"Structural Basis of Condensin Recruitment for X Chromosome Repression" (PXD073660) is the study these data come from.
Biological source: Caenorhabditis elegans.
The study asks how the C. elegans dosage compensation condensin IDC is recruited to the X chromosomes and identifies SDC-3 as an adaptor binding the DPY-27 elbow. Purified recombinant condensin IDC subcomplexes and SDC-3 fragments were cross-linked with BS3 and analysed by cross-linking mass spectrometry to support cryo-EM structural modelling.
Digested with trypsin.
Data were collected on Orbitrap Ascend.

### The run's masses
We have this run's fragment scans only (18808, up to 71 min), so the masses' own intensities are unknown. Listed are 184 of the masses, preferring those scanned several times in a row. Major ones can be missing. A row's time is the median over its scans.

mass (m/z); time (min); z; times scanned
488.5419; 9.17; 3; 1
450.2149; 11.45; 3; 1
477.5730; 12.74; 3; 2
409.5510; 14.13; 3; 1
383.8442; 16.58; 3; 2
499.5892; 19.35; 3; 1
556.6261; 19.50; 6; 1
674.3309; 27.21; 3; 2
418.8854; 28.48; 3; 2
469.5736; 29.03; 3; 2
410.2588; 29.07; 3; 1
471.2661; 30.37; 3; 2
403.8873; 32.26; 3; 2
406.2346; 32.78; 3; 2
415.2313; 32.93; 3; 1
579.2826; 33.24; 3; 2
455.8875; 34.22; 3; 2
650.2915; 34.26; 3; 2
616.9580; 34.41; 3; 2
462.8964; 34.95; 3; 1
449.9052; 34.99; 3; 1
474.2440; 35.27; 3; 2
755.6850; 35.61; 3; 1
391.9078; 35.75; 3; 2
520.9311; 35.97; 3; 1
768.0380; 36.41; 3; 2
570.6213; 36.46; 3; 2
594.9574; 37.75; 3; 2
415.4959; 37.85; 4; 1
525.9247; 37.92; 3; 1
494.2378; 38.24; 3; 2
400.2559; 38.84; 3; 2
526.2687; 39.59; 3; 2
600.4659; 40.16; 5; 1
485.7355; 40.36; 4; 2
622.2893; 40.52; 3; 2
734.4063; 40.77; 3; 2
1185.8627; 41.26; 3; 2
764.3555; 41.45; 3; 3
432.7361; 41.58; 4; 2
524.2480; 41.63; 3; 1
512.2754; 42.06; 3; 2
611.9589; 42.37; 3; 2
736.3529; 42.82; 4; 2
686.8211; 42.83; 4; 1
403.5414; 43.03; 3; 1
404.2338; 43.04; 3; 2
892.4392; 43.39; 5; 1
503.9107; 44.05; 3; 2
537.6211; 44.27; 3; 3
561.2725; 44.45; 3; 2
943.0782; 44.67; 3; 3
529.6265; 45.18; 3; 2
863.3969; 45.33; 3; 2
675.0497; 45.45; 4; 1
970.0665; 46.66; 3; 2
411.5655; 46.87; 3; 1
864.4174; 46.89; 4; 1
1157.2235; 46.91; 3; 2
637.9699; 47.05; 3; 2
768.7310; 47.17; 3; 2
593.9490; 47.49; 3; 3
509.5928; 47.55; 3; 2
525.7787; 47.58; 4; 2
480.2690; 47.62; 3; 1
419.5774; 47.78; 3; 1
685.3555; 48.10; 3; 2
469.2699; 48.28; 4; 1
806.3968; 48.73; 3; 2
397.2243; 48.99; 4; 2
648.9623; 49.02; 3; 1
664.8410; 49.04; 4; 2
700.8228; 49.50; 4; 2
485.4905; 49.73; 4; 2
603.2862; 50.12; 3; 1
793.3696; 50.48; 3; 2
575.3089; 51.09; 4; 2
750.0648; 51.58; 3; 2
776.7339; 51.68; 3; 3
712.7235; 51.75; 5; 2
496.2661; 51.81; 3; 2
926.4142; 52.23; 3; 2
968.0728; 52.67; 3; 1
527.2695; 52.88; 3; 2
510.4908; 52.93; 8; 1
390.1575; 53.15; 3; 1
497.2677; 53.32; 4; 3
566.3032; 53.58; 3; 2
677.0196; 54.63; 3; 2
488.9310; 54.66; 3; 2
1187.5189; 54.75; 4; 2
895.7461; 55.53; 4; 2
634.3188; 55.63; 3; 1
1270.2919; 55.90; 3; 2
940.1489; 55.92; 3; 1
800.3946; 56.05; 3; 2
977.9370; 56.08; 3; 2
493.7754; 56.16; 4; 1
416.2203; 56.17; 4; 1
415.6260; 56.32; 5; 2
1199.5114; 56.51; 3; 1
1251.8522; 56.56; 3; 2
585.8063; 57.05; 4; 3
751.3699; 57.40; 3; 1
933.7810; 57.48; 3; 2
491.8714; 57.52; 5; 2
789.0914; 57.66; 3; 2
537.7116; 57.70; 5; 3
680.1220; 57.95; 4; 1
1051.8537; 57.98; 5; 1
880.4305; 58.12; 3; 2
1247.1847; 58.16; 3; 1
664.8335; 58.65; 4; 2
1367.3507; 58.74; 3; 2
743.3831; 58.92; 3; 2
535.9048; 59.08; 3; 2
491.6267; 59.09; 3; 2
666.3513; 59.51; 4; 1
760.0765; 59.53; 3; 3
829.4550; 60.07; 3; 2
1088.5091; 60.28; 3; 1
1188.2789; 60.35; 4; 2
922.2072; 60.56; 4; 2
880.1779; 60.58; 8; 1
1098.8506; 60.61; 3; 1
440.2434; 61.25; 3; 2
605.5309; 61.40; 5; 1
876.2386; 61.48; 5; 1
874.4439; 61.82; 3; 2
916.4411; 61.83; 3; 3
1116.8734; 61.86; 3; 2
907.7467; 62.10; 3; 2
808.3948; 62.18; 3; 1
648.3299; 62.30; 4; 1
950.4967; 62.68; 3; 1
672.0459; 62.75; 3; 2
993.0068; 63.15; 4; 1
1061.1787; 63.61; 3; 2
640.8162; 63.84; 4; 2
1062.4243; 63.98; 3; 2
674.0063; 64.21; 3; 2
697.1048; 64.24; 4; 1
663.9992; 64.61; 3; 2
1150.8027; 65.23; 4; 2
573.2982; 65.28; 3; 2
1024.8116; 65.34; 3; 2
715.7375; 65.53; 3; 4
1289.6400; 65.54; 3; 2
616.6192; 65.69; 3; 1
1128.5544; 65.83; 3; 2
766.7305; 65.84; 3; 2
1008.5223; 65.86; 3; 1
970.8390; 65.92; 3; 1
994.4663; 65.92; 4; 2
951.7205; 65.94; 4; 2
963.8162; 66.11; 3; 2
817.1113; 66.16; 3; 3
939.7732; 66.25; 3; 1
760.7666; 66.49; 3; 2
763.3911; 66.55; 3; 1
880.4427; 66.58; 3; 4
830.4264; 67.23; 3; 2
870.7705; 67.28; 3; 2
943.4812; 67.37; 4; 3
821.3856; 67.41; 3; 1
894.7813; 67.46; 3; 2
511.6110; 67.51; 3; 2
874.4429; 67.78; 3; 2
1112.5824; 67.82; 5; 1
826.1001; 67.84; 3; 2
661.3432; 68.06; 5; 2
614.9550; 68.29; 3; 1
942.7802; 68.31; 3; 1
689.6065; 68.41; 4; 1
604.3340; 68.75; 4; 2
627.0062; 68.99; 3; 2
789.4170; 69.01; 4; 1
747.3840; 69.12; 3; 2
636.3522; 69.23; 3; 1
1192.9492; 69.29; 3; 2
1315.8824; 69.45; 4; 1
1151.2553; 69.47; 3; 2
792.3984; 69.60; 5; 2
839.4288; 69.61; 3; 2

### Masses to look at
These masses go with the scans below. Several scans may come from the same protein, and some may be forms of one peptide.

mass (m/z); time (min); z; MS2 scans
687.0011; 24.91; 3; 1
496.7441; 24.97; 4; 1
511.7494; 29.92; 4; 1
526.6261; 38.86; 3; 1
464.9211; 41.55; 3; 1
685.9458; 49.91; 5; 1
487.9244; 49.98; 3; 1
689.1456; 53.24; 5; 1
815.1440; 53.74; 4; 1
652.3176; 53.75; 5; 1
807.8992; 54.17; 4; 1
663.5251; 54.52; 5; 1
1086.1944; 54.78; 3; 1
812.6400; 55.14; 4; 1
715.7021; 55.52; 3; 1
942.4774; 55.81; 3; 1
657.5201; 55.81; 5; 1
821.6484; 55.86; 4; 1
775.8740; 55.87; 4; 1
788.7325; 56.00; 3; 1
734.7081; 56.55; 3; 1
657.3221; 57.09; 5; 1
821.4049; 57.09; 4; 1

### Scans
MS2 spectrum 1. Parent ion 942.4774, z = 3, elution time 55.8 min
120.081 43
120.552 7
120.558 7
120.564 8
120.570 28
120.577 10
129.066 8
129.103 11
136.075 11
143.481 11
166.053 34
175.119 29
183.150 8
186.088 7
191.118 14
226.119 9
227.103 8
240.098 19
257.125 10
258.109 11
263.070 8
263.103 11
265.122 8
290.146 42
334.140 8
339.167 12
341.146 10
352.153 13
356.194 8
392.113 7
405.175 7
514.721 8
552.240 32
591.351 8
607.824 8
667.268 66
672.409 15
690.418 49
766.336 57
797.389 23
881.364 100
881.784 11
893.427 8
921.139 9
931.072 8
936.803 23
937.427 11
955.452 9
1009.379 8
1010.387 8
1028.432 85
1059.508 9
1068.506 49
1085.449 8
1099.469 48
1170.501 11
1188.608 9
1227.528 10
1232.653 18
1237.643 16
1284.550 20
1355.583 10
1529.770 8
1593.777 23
Annotation:
166.05	y1
265.12	y2
352.15	y3
1593.78	y15
797.39	y15(2+)
1068.51	y20(2+)
591.35	b5
690.42	b6
1232.65	b11
1237.64	b23(2+)
334.14	y3-H2O
1529.77	y15-CH4SO
1059.51	y20-H2O(2+)
672.41	b6-H2O
607.82	b11-H2O(2+)
921.14	precursor-CH4SO(3+)
936.80	precursor-NH3(3+)
226.12	int PGA
341.15	int PQD
120.08	immonium F
Rank 1: KTIFTVPQDTTPGATSNDLHHLVSVM[+15.9949] [toss-up, 60%]
Source protein: Condensin complex subunit 1 (dpy-28, Q9U2M1), if the peptide is right

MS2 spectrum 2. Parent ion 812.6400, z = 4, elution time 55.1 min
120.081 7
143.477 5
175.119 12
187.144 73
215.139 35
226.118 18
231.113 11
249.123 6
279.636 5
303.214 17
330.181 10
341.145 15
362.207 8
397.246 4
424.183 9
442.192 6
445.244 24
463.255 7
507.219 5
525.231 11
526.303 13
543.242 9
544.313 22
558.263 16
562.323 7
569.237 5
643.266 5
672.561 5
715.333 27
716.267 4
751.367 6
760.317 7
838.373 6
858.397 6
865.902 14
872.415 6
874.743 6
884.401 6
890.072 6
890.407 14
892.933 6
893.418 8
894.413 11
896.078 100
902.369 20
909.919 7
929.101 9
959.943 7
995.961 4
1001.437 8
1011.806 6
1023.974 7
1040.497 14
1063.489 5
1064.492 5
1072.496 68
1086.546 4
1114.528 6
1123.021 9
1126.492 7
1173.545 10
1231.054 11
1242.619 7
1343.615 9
Annotation:
175.12	y1
303.21	y2
569.24	y4
716.27	y5
902.37	y7
1001.44	y8
1114.53	y9
751.37	y12(2+)
865.90	y14(2+)
959.94	y16(2+)
1023.97	y18(2+)
1072.50	y19(2+)
715.33	y19(3+)
1123.02	y20(2+)
1173.55	y21(2+)
1231.05	y22(2+)
1343.62	y24(2+)
896.08	y24(3+)
929.10	y25(3+)
1011.81	y27(3+)
215.14	b2
362.21	b3
463.26	b4
562.32	b5
838.37	y7-CH4SO
1040.50	y19-CH4SO(2+)
1063.49	y19-H2O(2+)
445.24	b4-H2O
544.31	b5-H2O
1086.55	b10-H2O
187.14	a2
226.12	int PQ
231.11	int FT-H2O
249.12	int FT
341.15	int PQD
442.19	int PQDT
543.24	int PQDTT
120.08	immonium F
Rank 1: TIFTVPQDTTPGATSNDLHHLVSVM[+15.9949]C[+47.9847]DKR [very likely, 90%]
Source protein: Condensin complex subunit 1 (dpy-28, Q9U2M1)

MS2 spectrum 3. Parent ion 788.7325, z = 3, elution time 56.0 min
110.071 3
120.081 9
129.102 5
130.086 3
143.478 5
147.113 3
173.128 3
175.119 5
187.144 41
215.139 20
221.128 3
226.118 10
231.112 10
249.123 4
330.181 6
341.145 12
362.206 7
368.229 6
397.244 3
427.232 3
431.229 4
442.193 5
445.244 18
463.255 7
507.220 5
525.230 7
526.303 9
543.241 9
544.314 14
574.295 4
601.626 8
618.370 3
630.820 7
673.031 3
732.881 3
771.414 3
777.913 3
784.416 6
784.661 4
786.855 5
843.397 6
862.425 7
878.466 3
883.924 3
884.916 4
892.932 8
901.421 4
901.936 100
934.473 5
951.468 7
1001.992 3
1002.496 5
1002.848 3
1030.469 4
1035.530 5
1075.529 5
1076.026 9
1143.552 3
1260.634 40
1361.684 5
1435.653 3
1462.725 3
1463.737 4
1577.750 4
Against scan 2, this peptide measures about 883.36 Da lighter. Recurring here: that scan's b2, b3 and b4. Moved by the same mass, divided by the ion's charge: scan 2's y19(2+) to 630.82 (y12(2+) here), y24(2+) to 901.94 (y17(2+) here).
Annotation:
368.23	y3
618.37	y5
934.47	y8
1035.53	y9
1260.63	y12
630.82	y12(2+)
1361.68	y13
1462.73	y14
1577.75	y15
901.94	y17(2+)
951.47	y18(2+)
1001.99	y19(2+)
1075.53	y20(2+)
215.14	b2
362.21	b3
463.26	b4
892.93	y17-H2O(2+)
445.24	b4-H2O
544.31	b5-H2O
187.14	a2
221.13	int FT-CO
226.12	int PQ
231.11	int FT-H2O
249.12	int FT
341.15	int PQD
442.19	int PQDT
543.24	int PQDTT
110.07	immonium H
120.08	immonium F
1002.50	y19(2+)+i
1076.03	y20(2+)+i
1463.74	y14+i
Rank 1: TIFTVPQDTTPGATSNDLHHLV [near certain, 99%]
Source protein: Condensin complex subunit 1 (dpy-28, Q9U2M1)

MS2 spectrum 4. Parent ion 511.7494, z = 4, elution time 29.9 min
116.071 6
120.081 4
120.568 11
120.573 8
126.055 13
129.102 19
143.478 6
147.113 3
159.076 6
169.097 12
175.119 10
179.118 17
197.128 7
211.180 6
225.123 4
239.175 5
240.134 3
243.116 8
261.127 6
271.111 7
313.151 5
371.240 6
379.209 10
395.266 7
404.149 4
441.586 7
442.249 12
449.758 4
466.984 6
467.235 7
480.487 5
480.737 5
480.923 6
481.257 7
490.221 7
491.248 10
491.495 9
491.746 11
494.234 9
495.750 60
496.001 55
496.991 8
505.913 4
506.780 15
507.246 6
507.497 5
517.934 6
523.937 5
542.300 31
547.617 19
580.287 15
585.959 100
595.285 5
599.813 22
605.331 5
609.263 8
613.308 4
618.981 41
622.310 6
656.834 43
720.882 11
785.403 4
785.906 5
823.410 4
Annotation:
175.12	y1
371.24	y3
449.76	y7(2+)
506.78	y8(2+)
542.30	y9(2+)
599.81	y10(2+)
656.83	y11(2+)
720.88	y12(2+)
480.92	y12(3+)
785.40	y13(2+)
523.94	y13(3+)
547.62	y14(3+)
585.96	y15(3+)
618.98	y16(3+)
404.15	b3
225.12	b2-CH4SO
271.11	b2-H2O
261.13	a2
495.75	precursor-CH4SO(4+)
507.25	precursor-H2O(4+)
507.50	precursor-NH3(4+)
197.13	int PV
481.26	y12(3+)+i
496.00	precursor-CH4SO(4+)+i
785.91	y13(2+)+i
Rank 1: [+42.0106]-M[+15.9949]VDAEKNDANIREEPVR [very likely, 85%]
Source protein: Condensin complex subunit 1 (dpy-28, Q9U2M1)

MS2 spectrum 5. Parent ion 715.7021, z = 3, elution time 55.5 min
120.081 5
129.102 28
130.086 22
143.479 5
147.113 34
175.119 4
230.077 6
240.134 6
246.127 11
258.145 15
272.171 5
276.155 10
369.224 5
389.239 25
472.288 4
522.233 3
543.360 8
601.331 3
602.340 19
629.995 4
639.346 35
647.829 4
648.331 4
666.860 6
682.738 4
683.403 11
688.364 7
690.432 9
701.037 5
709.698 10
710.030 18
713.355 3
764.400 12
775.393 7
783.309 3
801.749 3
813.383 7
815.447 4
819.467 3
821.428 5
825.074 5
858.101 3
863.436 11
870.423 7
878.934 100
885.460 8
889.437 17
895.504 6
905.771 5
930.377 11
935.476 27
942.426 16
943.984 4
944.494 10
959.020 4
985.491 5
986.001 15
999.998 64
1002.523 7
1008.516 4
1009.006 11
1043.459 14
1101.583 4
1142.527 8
Annotation:
147.11	y1
276.16	y2
389.24	y3
602.34	y10(2+)
666.86	y11(2+)
639.35	y16(3+)
230.08	b2
813.38	b7
942.43	b8
647.83	b11(2+)
821.43	b14(2+)
878.93	b15(2+)
935.48	b16(2+)
1000.00	b17(2+)
129.10	y1-H2O
130.09	y1-NH3
258.15	y2-H2O
870.42	b15-NH3(2+)
709.70	precursor-H2O(3+)
710.03	precursor-NH3(3+)
120.08	immonium F
648.33	b11(2+)+i
Rank 1: NDANIREEPVRFLSDLEK [very likely, 90%]
Source protein: Condensin complex subunit 1 (dpy-28, Q9U2M1)

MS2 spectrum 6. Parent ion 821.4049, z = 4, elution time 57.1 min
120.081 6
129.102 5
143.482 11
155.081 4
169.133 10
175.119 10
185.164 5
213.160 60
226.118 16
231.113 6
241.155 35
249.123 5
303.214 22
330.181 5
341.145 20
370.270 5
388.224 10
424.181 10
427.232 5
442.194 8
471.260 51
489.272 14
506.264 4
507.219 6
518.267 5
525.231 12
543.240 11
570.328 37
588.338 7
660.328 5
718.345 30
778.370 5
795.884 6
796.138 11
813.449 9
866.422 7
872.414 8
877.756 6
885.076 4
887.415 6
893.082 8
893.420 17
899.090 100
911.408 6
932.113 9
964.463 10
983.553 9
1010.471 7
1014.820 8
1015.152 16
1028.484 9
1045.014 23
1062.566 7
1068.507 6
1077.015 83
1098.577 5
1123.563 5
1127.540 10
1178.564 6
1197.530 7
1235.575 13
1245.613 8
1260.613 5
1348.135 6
Annotation:
175.12	y1
303.21	y2
911.41	y7
1010.47	y8
1123.56	y9
1260.61	y10
964.46	y16(2+)
1028.48	y18(2+)
1077.02	y19(2+)
718.35	y19(3+)
1127.54	y20(2+)
1235.58	y22(2+)
1348.14	y24(2+)
899.09	y24(3+)
932.11	y25(3+)
1014.82	y27(3+)
241.16	b2
388.22	b3
489.27	b4
588.34	b5
813.45	b7
1045.01	y19-CH4SO(2+)
1068.51	y19-NH3(2+)
471.26	b4-H2O
570.33	b5-H2O
213.16	a2
155.08	int PG
226.12	int PQ
231.11	int FT-H2O
249.12	int FT
341.15	int PQD
442.19	int PQDT
543.24	int PQDTT
120.08	immonium F
1015.15	y27(3+)+i
Rank 1: [+26.0157]-TIFTVPQDTTPGATSNDLHHLVSVM[+15.9949]C[+57.0215]DKR [very likely, 85%]
Source protein: Condensin complex subunit 1 (dpy-28, Q9U2M1)

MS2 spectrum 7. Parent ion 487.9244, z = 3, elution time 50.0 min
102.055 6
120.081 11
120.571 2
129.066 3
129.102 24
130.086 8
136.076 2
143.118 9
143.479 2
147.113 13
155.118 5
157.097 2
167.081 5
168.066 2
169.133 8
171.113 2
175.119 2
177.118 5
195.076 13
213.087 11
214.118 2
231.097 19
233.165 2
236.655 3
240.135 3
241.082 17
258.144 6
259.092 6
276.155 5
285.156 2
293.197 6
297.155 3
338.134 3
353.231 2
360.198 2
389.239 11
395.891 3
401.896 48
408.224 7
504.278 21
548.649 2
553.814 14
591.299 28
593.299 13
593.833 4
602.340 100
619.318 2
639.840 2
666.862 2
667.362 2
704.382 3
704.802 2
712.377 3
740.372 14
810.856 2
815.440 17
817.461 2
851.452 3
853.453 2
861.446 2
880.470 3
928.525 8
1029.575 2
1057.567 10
Against scan 5, this peptide measures about 683.33 Da lighter. The peaks in common include scan 5's y1, y2, y3, y10(2+) and y11(2+). Moved by the same mass: that scan's b8 to 259.09 (b2 here).
Annotation:
147.11	y1
276.16	y2
389.24	y3
591.30	y5
704.38	y6
851.45	y7
504.28	y8(2+)
553.81	y9(2+)
602.34	y10(2+)
401.90	y10(3+)
666.86	y11(2+)
259.09	b2
129.10	y1-H2O
130.09	y1-NH3
258.14	y2-H2O
241.08	b2-H2O
338.13	b3-H2O
593.30	b5-H2O
297.16	b5-H2O(2+)
740.37	b6-H2O
853.45	b7-H2O
102.06	a1
231.10	a2
353.23	int PVR
120.08	immonium F
667.36	y11(2+)+i
Rank 1: EEPVRFLSDLEK [near certain, 99%]
Source protein: Condensin complex subunit 1 (dpy-28, Q9U2M1)

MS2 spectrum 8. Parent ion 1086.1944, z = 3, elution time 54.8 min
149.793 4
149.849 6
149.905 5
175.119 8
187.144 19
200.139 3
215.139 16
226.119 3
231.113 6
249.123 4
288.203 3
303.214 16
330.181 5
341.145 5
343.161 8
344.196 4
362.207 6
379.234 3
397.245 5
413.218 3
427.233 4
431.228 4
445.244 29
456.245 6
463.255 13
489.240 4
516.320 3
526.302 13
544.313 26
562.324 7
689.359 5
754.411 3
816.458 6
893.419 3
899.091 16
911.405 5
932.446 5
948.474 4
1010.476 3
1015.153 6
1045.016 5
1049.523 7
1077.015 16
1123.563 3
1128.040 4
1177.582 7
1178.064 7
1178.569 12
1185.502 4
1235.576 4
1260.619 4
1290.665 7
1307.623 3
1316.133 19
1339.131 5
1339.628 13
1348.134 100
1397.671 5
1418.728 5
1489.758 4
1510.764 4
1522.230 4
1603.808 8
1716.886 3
Relative to scan 2, the neutral mass is about 9.03 Da heavier. The peaks in common include scan 2's b2, b3, b4, b5, y1 and y2. Shifted by that mass, divided by the ion's charge: that scan's y7 to 911.41, y8 to 1010.48, y9 to 1123.56, y19(2+) to 1077.02, y21(2+) to 1178.06.
Annotation:
175.12	y1
303.21	y2
911.41	y7
1010.48	y8
1123.56	y9
1260.62	y10
1397.67	y11
1510.76	y12
1077.02	y19(2+)
1178.06	y21(2+)
1235.58	y22(2+)
1348.13	y24(2+)
215.14	b2
362.21	b3
463.26	b4
562.32	b5
1045.02	y19-CH4SO(2+)
1316.13	y24-CH4SO(2+)
1339.13	y24-H2O(2+)
1339.63	y24-NH3(2+)
344.20	b3-H2O
445.24	b4-H2O
544.31	b5-H2O
187.14	a2
226.12	int PQ
231.11	int FT-H2O
249.12	int FT
341.15	int PQD
343.16	int NDL
1178.57	y21(2+)+i
Rank 1: TIFTVPQDTTPGATSNDLHHLVSVM[+15.9949]C[+57.0215]DKR [near certain, 99%]
Source protein: Condensin complex subunit 1 (dpy-28, Q9U2M1)

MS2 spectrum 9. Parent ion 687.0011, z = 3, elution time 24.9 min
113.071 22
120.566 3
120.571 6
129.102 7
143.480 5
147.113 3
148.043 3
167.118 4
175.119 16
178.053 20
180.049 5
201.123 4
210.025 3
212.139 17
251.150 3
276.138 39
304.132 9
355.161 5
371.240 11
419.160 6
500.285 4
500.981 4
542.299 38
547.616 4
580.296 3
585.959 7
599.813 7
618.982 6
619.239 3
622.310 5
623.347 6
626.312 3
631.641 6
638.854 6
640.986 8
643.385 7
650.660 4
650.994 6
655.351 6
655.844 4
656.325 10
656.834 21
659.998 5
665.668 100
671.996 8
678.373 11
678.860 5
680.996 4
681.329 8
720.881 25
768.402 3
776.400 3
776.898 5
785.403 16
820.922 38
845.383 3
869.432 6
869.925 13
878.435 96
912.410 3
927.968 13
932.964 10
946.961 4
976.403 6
Against scan 4, this peptide measures about 15.01 Da heavier. The peaks in common include scan 4's y9(2+), y10(2+), y11(2+), y12(2+), y13(2+), y14(3+), y15(3+) and y16(3+). Moved by the same mass: scan 4's b3 to 419.16.
Annotation:
175.12	y1
371.24	y3
500.29	y4
542.30	y9(2+)
599.81	y10(2+)
656.83	y11(2+)
720.88	y12(2+)
785.40	y13(2+)
820.92	y14(2+)
547.62	y14(3+)
878.44	y15(2+)
585.96	y15(3+)
927.97	y16(2+)
618.98	y16(3+)
304.13	b2
419.16	b3
619.24	b5
976.40	b8
768.40	y6-NH3
776.40	y13-H2O(2+)
869.43	y15-H2O(2+)
869.93	y15-NH3(2+)
355.16	b3-CH4SO
912.41	b8-CH4SO
276.14	a2
665.67	precursor-CH4SO(3+)
681.00	precursor-H2O(3+)
681.33	precursor-NH3(3+)
776.90	y13-H2O(2+)+i
Rank 1: [+57.0215]-M[+15.9949]VDAEKNDANIREEPVR [very likely, 90%]
Source protein: Condensin complex subunit 1 (dpy-28, Q9U2M1)

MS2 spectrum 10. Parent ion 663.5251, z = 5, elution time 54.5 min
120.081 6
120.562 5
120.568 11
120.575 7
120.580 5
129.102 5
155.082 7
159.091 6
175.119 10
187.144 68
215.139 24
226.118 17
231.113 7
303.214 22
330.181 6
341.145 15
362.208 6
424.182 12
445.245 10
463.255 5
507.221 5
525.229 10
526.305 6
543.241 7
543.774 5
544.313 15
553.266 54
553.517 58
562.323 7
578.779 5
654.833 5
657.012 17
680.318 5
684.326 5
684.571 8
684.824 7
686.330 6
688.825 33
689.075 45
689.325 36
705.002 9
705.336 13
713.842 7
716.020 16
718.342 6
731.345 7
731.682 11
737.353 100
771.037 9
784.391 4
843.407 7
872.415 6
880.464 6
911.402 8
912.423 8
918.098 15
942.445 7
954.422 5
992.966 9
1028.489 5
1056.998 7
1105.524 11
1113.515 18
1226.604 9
Annotation:
175.12	y1
303.21	y2
911.40	y7
784.39	y12(2+)
942.45	y15(2+)
992.97	y16(2+)
1028.49	y17(2+)
1057.00	y18(2+)
705.00	y18(3+)
1105.52	y19(2+)
737.35	y19(3+)
771.04	y20(3+)
918.10	y24(3+)
215.14	b2
362.21	b3
463.26	b4
562.32	b5
445.25	b4-H2O
544.31	b5-H2O
187.14	a2
226.12	int PGA
341.15	int PQD
543.24	int PQDTT
120.08	immonium F
705.34	y18(3+)+i
Rank 1: TIFTVPQDTTPGATSNDLHH[+57.0215]LVSVM[+15.9949]C[+57.0215]DKR [long shot, 35%]; else TIFTVPQDTTPGATSNDLH[+57.0215]HLVSVM[+15.9949]C[+57.0215]DKR [long shot, 35%]
These differ only in where the modification sits.
Source protein: Condensin complex subunit 1 (dpy-28, Q9U2M1), if the peptide is right

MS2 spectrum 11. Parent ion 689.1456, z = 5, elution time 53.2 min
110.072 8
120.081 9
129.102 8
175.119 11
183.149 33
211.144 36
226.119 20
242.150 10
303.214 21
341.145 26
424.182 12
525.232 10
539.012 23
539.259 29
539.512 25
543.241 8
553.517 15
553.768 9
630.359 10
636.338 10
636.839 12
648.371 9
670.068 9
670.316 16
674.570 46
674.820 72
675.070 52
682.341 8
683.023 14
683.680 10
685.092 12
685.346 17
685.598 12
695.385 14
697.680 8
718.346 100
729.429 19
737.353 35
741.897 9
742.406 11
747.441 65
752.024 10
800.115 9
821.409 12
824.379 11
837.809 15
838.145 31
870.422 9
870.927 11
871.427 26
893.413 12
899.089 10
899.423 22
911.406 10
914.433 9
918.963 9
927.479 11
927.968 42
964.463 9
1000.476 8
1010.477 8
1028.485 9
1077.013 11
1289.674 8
Annotation:
175.12	y1
303.21	y2
824.38	y6
911.41	y7
1010.48	y8
870.42	y14(2+)
964.46	y16(2+)
1028.49	y18(2+)
1077.01	y19(2+)
718.35	y19(3+)
752.02	y20(3+)
899.09	y24(3+)
648.37	b5
747.44	b6
1289.67	b11
553.77	y9-NH3(2+)
630.36	b5-H2O
729.43	b6-H2O
636.34	b11-H2O(2+)
226.12	int PGA
341.15	int PQD
543.24	int PQDTT
110.07	immonium H
120.08	immonium F
636.84	b11-H2O(2+)+i
870.93	y14(2+)+i
899.42	y24(3+)+i
Rank 1: K[+57.0215]TIFTVPQDTTPGATSNDLHHLVSVM[+15.9949]C[+57.0215]DKR [long shot, 15%]; else [+57.0215]-KTIFTVPQDTTPGATSNDLHHLVSVM[+15.9949]C[+57.0215]DKR [long shot, 10%]
These differ only in where the modification sits.
Source protein: Condensin complex subunit 1 (dpy-28, Q9U2M1), if the peptide is right

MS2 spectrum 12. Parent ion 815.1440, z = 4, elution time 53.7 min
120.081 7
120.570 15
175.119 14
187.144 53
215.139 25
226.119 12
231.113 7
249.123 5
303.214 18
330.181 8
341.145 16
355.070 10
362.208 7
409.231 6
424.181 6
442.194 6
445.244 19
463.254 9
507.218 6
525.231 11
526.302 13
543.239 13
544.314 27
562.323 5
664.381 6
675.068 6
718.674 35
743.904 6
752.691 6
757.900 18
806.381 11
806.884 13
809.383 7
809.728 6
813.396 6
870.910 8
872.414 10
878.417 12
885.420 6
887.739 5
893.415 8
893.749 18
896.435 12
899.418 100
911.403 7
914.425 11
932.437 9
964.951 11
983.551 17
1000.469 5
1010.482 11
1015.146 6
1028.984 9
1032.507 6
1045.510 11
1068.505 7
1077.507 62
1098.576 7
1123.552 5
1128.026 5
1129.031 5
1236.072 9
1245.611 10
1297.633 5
Compared with scan 8, the neutral mass is about 0.99 Da heavier. Shared peaks include that scan's b3, b4, b5, y1, y2, y7, y8 and y9. Moved by the same mass, divided by the ion's charge: that scan's y19(2+) to 1077.51, y22(2+) to 1236.07.
Annotation:
175.12	y1
303.21	y2
911.40	y7
1010.48	y8
1123.55	y9
813.40	y13(2+)
870.91	y14(2+)
914.43	y15(2+)
964.95	y16(2+)
1000.47	y17(2+)
1028.98	y18(2+)
1077.51	y19(2+)
718.67	y19(3+)
1128.03	y20(2+)
1236.07	y22(2+)
899.42	y24(3+)
932.44	y25(3+)
1015.15	y27(3+)
215.14	b2
362.21	b3
463.25	b4
562.32	b5
1045.51	y19-CH4SO(2+)
1068.51	y19-H2O(2+)
445.24	b4-H2O
544.31	b5-H2O
187.14	a2
226.12	int PQ
231.11	int FT-H2O
249.12	int FT
341.15	int PQD
442.19	int PQDT
543.24	int PQDTT
120.08	immonium F
Rank 1: TIFTVPQDTTPGATSN[+0.9840]DLHHLVSVM[+15.9949]C[+57.0215]DKR [near certain, 98%]
Source protein: Condensin complex subunit 1 (dpy-28, Q9U2M1)

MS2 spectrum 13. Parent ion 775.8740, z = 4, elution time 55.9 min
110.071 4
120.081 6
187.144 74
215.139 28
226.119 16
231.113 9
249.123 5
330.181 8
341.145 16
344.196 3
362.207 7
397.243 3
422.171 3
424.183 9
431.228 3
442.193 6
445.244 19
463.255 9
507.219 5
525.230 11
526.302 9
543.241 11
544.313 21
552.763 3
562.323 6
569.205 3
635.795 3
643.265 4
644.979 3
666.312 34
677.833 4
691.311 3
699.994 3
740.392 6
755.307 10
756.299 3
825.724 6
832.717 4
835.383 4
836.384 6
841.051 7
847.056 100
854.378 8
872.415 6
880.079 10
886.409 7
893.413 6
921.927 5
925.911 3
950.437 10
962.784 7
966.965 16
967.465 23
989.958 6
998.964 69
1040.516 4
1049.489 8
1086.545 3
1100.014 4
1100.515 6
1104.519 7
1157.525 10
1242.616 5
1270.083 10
Against scan 8, this peptide measures about 156.09 Da lighter. Recurring here: that scan's b2, b3, b4 and b5. Moved by the same mass, divided by the ion's charge: scan 8's y7 to 755.31 (y6 here), y8 to 854.38 (y7 here), y9 to 967.47 (y8 here), y10 to 1104.52 (y9 here), y19(2+) to 998.96 (y18(2+) here).
Annotation:
422.17	y3
569.21	y4
755.31	y6
854.38	y7
967.47	y8
1104.52	y9
552.76	y9(2+)
677.83	y11(2+)
886.41	y15(2+)
921.93	y16(2+)
950.44	y17(2+)
998.96	y18(2+)
666.31	y18(3+)
1049.49	y19(2+)
699.99	y19(3+)
1100.01	y20(2+)
1157.53	y21(2+)
1270.08	y23(2+)
847.06	y23(3+)
880.08	y24(3+)
962.78	y26(3+)
215.14	b2
362.21	b3
463.26	b4
562.32	b5
691.31	y6-CH4SO
1040.52	y9-CH4SO
966.97	y18-CH4SO(2+)
989.96	y18-H2O(2+)
344.20	b3-H2O
445.24	b4-H2O
544.31	b5-H2O
1086.55	b10-H2O
187.14	a2
226.12	int PQ
231.11	int FT-H2O
249.12	int FT
341.15	int PQD
442.19	int PQDT
543.24	int PQDTT
110.07	immonium H
120.08	immonium F
1100.52	y20(2+)+i
Rank 1: TIFTVPQDTTPGATSNDLHHLVSVM[+15.9949]C[+57.0215]DK [near certain, 99%]
Source protein: Condensin complex subunit 1 (dpy-28, Q9U2M1)

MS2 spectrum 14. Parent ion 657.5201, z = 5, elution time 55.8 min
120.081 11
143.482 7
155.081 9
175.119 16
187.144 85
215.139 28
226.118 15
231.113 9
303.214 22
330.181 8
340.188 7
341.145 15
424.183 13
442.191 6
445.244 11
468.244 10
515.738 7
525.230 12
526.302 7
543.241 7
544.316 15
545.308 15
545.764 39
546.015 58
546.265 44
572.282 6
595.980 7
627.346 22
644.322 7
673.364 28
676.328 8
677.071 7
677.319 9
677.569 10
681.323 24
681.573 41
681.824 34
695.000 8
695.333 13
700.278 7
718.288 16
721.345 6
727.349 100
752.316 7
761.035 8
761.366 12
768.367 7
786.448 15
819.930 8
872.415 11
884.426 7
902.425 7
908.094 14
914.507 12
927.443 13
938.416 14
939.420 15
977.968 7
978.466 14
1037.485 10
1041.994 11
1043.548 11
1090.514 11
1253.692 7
Annotation: no assignments
Rank 1: no confident match

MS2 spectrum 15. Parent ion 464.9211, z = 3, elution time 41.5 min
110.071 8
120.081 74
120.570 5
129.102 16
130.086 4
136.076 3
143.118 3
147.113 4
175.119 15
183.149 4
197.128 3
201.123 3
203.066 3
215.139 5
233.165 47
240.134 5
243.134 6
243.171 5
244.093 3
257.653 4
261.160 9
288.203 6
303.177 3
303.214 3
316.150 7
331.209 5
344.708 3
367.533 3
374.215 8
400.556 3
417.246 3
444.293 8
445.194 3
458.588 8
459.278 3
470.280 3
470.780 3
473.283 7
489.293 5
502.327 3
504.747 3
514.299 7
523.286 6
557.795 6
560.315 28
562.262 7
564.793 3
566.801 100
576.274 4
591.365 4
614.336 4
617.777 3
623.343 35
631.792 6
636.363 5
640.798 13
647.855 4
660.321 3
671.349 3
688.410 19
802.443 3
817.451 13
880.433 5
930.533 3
Annotation:
175.12	y1
303.18	y2
374.22	y3
473.28	y4
560.32	y5
688.41	y6
344.71	y6(2+)
817.45	y7
930.53	y8
523.29	y9(2+)
566.80	y10(2+)
623.34	y11(2+)
261.16	b2
557.80	y10-H2O(2+)
614.34	y11-H2O(2+)
233.17	a2
201.12	int LS
203.07	int SD
215.14	int LE-CO
243.13	int LE
316.15	int LSD
445.19	int SDLE
120.08	immonium F
Rank 1: FLSDLEKSVAQR [near certain, 99%]
Source protein: Condensin complex subunit 1 (dpy-28, Q9U2M1)

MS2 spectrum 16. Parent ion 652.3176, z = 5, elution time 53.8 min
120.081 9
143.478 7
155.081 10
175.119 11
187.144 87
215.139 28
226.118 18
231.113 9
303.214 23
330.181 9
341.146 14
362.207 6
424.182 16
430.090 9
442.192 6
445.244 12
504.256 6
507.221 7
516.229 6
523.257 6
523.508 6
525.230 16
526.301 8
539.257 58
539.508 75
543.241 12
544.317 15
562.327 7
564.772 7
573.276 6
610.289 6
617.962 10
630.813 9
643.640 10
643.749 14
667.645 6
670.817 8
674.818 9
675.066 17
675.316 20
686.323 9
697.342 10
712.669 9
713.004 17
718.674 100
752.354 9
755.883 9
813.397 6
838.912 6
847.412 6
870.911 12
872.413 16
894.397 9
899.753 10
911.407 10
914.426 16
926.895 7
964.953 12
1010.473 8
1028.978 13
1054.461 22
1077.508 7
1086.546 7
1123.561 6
The same neutral mass as scan 12, in a different charge state and at about the same time. Shared peaks include scan 12's y9, y13(2+), y14(2+), y15(2+), y16(2+), y18(2+), y19(2+) and y19(3+).
Annotation:
175.12	y1
303.21	y2
911.41	y7
1010.47	y8
1123.56	y9
630.81	y10(2+)
755.88	y12(2+)
504.26	y12(3+)
813.40	y13(2+)
870.91	y14(2+)
914.43	y15(2+)
964.95	y16(2+)
643.64	y16(3+)
1028.98	y18(2+)
686.32	y18(3+)
1077.51	y19(2+)
718.67	y19(3+)
752.35	y20(3+)
215.14	b2
362.21	b3
562.33	b5
847.41	y7-CH4SO
838.91	y14-CH4SO(2+)
445.24	b4-H2O
544.32	b5-H2O
1086.55	b10-H2O
187.14	a2
155.08	int PG
226.12	int PQ
341.15	int PQD
442.19	int PQDT
543.24	int PQDTT
120.08	immonium F
Rank 1: TIFTVPQDTTPGATSN[+0.9840]DLHHLVSVM[+15.9949]C[+57.0215]DKR [near certain, 98%]
Source protein: Condensin complex subunit 1 (dpy-28, Q9U2M1)

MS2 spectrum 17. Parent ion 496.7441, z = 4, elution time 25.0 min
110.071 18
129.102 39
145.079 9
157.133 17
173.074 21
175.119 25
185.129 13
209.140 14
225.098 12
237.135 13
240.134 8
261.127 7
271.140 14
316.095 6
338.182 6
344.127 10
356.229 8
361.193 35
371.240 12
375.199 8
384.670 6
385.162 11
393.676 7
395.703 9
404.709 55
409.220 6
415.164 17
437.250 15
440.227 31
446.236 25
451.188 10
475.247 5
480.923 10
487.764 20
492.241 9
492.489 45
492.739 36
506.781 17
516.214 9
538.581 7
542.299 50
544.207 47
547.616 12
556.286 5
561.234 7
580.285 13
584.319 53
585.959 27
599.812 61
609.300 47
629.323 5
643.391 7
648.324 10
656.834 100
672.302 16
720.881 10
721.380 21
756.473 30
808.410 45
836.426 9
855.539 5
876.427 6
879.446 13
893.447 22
Compared with scan 9, this peptide measures about 75.03 Da lighter. The peaks in common include that scan's y1, y3, y9(2+), y10(2+), y11(2+), y12(2+) and y14(3+). Moved by the same mass: scan 9's b3 to 344.13, b5 to 544.21.
Annotation:
175.12	y1
371.24	y3
629.32	y5
506.78	y8(2+)
542.30	y9(2+)
599.81	y10(2+)
656.83	y11(2+)
720.88	y12(2+)
480.92	y12(3+)
547.62	y14(3+)
344.13	b3
415.16	b4
544.21	b5
672.30	b6
393.68	b7(2+)
451.19	b8(2+)
538.58	b14(3+)
648.32	y11-NH3(2+)
384.67	b7-H2O(2+)
385.16	b7-NH3(2+)
516.21	a5
492.24	precursor-H2O(4+)
492.49	precursor-NH3(4+)
492.74	precursor-NH3(4+)+i
Rank 1: M[+15.9949]VD[-18.0106]AEKNDANIREEPVR [likely, 75%]; else M[+15.9949]VDAE[-18.0106]KNDANIREEPVR [long shot, 10%]
These differ only in where the modification sits.
Source protein: Condensin complex subunit 1 (dpy-28, Q9U2M1)

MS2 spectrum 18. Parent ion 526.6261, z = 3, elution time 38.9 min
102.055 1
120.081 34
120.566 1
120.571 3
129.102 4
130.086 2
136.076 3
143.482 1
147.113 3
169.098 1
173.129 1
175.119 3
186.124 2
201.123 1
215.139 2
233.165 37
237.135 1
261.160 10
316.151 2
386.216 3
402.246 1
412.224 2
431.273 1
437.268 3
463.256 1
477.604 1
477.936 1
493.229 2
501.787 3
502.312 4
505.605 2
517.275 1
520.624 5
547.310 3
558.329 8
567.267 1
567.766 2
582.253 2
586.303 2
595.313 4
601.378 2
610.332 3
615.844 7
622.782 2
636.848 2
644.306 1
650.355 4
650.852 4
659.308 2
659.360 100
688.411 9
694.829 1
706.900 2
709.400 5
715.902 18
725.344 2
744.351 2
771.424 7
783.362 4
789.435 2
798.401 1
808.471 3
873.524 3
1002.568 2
Compared with scan 15, this peptide measures about 185.11 Da heavier. The peaks in common include that scan's b2. Moved by the same mass, divided by the ion's charge: scan 15's y6 to 873.52 (y7 here), y6(2+) to 437.27 (y7(2+) here), y7 to 1002.57 (y8 here), y9(2+) to 615.84 (y10(2+) here), y10(2+) to 659.36 (y11(2+) here).
Annotation:
147.11	y1
431.27	y3
502.31	y4
601.38	y5
688.41	y6
873.52	y7
437.27	y7(2+)
1002.57	y8
501.79	y8(2+)
558.33	y9(2+)
615.84	y10(2+)
659.36	y11(2+)
715.90	y12(2+)
477.60	y12(3+)
261.16	b2
129.10	y1-H2O
130.09	y1-NH3
650.36	y11-H2O(2+)
650.85	y11-NH3(2+)
706.90	y12-H2O(2+)
233.17	a2
520.62	precursor-H2O(3+)
789.44	precursor(2+)
173.13	int LS-CO
201.12	int LS
316.15	int LSD
102.06	immonium E
120.08	immonium F
477.94	y12(3+)+i
Rank 1: FLSDLEK[+57.0215]SVAQRK [very likely, 90%]
Source protein: Condensin complex subunit 1 (dpy-28, Q9U2M1)

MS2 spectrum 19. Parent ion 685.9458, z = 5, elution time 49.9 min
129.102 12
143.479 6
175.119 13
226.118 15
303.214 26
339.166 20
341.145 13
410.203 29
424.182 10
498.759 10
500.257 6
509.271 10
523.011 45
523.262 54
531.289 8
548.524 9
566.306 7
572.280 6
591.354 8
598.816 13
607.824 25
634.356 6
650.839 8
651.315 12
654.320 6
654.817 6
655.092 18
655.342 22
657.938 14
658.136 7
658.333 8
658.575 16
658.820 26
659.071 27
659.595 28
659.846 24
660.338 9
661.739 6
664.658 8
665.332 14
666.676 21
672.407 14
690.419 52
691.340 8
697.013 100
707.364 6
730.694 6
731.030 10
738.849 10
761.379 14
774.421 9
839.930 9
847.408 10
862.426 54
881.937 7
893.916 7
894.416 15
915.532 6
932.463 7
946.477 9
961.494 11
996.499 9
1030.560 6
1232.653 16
Annotation: no assignments
Rank 1: no peptide assigned

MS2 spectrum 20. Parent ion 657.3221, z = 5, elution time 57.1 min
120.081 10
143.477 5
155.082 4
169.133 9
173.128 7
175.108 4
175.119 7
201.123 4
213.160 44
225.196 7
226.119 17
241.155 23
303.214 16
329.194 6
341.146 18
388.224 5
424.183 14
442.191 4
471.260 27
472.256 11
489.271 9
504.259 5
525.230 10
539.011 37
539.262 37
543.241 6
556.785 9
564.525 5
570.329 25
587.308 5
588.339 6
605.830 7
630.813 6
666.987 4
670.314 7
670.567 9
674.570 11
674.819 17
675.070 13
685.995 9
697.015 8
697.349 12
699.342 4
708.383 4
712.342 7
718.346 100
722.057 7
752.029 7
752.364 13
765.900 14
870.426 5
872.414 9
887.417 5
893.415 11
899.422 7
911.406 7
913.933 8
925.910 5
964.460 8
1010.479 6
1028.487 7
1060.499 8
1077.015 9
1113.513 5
The same neutral mass as scan 6, in a different charge state and at about the same time. Recurring here: scan 6's y1, y2, y7, y8, y16(2+), y18(2+), y19(2+) and y19(3+).
Annotation:
175.12	y1
303.21	y2
911.41	y7
1010.48	y8
630.81	y10(2+)
699.34	y11(2+)
504.26	y12(3+)
870.43	y14(2+)
913.93	y15(2+)
964.46	y16(2+)
666.99	y17(3+)
1028.49	y18(2+)
686.00	y18(3+)
1077.02	y19(2+)
718.35	y19(3+)
752.03	y20(3+)
241.16	b2
388.22	b3
489.27	b4
588.34	b5
471.26	b4-H2O
570.33	b5-H2O
213.16	a2
155.08	int PG
173.13	int TV-CO
201.12	int TV
226.12	int PQ
341.15	int PQD
442.19	int PQDT
543.24	int PQDTT
120.08	immonium F
752.36	y20(3+)+i
Rank 1: [+26.0157]-TIFTVPQDTTPGATSNDLHHLVSVM[+15.9949]C[+57.0215]DKR [likely, 80%]
Source protein: Condensin complex subunit 1 (dpy-28, Q9U2M1), if the peptide is right

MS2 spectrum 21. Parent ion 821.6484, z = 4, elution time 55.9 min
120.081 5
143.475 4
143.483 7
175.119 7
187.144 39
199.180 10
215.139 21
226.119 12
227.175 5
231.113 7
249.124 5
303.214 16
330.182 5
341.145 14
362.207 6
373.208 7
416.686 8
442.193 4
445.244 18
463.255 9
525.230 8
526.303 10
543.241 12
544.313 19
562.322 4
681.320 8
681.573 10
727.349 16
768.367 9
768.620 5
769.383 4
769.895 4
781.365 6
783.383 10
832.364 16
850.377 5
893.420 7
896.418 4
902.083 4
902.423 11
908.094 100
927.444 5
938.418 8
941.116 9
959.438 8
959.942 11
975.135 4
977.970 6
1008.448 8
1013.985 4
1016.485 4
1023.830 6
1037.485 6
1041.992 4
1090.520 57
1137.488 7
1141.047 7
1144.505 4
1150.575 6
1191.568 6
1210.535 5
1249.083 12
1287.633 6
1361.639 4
Annotation: no assignments
Rank 1: unknown

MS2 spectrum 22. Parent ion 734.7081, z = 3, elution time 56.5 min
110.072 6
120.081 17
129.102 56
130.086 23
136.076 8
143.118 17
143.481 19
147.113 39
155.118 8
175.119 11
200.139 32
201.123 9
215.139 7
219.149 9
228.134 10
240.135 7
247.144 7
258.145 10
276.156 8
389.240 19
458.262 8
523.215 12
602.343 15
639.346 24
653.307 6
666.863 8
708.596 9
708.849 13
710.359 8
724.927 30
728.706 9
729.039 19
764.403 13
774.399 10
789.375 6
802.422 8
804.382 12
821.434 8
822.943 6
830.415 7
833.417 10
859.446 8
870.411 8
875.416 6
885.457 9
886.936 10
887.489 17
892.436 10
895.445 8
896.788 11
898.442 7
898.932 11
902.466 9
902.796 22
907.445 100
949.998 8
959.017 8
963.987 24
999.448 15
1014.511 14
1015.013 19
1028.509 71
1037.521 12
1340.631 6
Annotation:
147.11	y1
276.16	y2
389.24	y3
602.34	y10(2+)
666.86	y11(2+)
639.35	y16(3+)
870.41	b7
999.45	b8
907.45	b15(2+)
963.99	b16(2+)
1028.51	b17(2+)
129.10	y1-H2O
130.09	y1-NH3
258.15	y2-H2O
950.00	y16-NH3(2+)
898.44	b15-H2O(2+)
898.93	b15-NH3(2+)
728.71	precursor-H2O(3+)
729.04	precursor-NH3(3+)
200.14	int NI-CO
201.12	int LS
228.13	int NI
120.08	immonium F
Rank 1: [+57.0215]-NDANIREEPVRFLSDLEK [long shot, 20%]; else ND[+57.0215]ANIREEPVRFLSDLEK [long shot, 5%]; else NDANIRE[+57.0215]EPVRFLSDLEK [long shot, 5%]
These differ only in where the modification sits.
Source protein: Condensin complex subunit 1 (dpy-28, Q9U2M1), if the peptide is right

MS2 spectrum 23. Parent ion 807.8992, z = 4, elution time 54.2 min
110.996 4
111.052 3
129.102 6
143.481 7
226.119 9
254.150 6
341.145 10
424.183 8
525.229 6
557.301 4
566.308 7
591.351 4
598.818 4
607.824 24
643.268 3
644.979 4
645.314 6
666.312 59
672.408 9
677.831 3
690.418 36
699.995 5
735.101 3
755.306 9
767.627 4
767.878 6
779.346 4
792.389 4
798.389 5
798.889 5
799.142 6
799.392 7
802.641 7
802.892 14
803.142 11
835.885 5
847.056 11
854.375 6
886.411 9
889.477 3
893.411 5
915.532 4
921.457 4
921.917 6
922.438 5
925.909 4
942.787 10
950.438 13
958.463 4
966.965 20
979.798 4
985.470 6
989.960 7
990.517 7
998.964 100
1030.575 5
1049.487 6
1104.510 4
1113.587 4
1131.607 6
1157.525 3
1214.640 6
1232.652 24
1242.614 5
Compared with scan 13, this peptide measures about 128.10 Da heavier. The peaks in common include that scan's y15(2+), y17(2+), y18(2+), y18(3+), y19(2+), y19(3+), y21(2+) and y23(3+). Moved by the same mass: that scan's b4 to 591.35 (b5 here), b5 to 690.42 (b6 here).
Annotation:
755.31	y6
854.38	y7
1104.51	y9
677.83	y11(2+)
835.89	y14(2+)
886.41	y15(2+)
950.44	y17(2+)
998.96	y18(2+)
666.31	y18(3+)
1049.49	y19(2+)
700.00	y19(3+)
1157.53	y21(2+)
847.06	y23(3+)
591.35	b5
690.42	b6
915.53	b8
1131.61	b10
566.31	b10(2+)
1232.65	b11
129.10	y1-H2O
966.97	y18-CH4SO(2+)
989.96	y18-H2O(2+)
672.41	b6-H2O
1113.59	b10-H2O
557.30	b10-H2O(2+)
1214.64	b11-H2O
607.82	b11-H2O(2+)
226.12	int PQ
341.15	int PQD
Rank 1: KTIFTVPQDTTPGATSNDLHHLVSVM[+15.9949]C[+57.0215]DK [near certain, 99%]
Source protein: Condensin complex subunit 1 (dpy-28, Q9U2M1)

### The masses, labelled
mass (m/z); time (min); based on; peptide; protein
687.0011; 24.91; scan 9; [+57.0215]-M[+15.9949]VDAEKNDANIREEPVR; dpy-28
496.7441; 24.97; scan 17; M[+15.9949]VD[-18.0106]AEKNDANIREEPVR (site uncertain); dpy-28
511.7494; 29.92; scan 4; [+42.0106]-M[+15.9949]VDAEKNDANIREEPVR; dpy-28
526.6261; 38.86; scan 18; FLSDLEK[+57.0215]SVAQRK; dpy-28
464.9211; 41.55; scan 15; FLSDLEKSVAQR; dpy-28
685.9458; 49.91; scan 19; unlabelled; -
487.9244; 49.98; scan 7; EEPVRFLSDLEK; dpy-28
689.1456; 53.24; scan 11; K[+57.0215]TIFTVPQDTTPGATSNDLHHLVSVM[+15.9949]C[+57.0215]DKR (only a guess); dpy-28, if the peptide is right
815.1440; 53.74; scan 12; TIFTVPQDTTPGATSN[+0.9840]DLHHLVSVM[+15.9949]C[+57.0215]DKR; dpy-28
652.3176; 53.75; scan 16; TIFTVPQDTTPGATSN[+0.9840]DLHHLVSVM[+15.9949]C[+57.0215]DKR; dpy-28
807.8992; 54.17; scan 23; KTIFTVPQDTTPGATSNDLHHLVSVM[+15.9949]C[+57.0215]DK; dpy-28
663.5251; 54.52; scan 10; TIFTVPQDTTPGATSNDLHH[+57.0215]LVSVM[+15.9949]C[+57.0215]DKR (only a guess); dpy-28, if the peptide is right
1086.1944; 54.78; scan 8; TIFTVPQDTTPGATSNDLHHLVSVM[+15.9949]C[+57.0215]DKR; dpy-28
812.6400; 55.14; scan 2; TIFTVPQDTTPGATSNDLHHLVSVM[+15.9949]C[+47.9847]DKR; dpy-28
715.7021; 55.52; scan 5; NDANIREEPVRFLSDLEK; dpy-28
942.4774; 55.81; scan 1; KTIFTVPQDTTPGATSNDLHHLVSVM[+15.9949] (uncertain); dpy-28, if the peptide is right
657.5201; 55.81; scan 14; unlabelled; -
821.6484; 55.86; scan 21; unlabelled; -
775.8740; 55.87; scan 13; TIFTVPQDTTPGATSNDLHHLVSVM[+15.9949]C[+57.0215]DK; dpy-28
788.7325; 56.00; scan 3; TIFTVPQDTTPGATSNDLHHLV; dpy-28
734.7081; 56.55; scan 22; [+57.0215]-NDANIREEPVRFLSDLEK (only a guess); dpy-28, if the peptide is right
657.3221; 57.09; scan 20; [+26.0157]-TIFTVPQDTTPGATSNDLHHLVSVM[+15.9949]C[+57.0215]DKR (uncertain); dpy-28, if the peptide is right
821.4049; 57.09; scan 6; [+26.0157]-TIFTVPQDTTPGATSNDLHHLVSVM[+15.9949]C[+57.0215]DKR; dpy-28

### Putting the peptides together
- Scans 2, 3, 4, 5, 6, 7, 8, 9, 12, 13, 15, 16, 17, 18 and 23: 9 peptides of Condensin complex subunit 1 (dpy-28, Q9U2M1). These scans cover residues 1055-1113 of its 1499 residues. Scans 1, 10, 11, 20 and 22 may belong here too.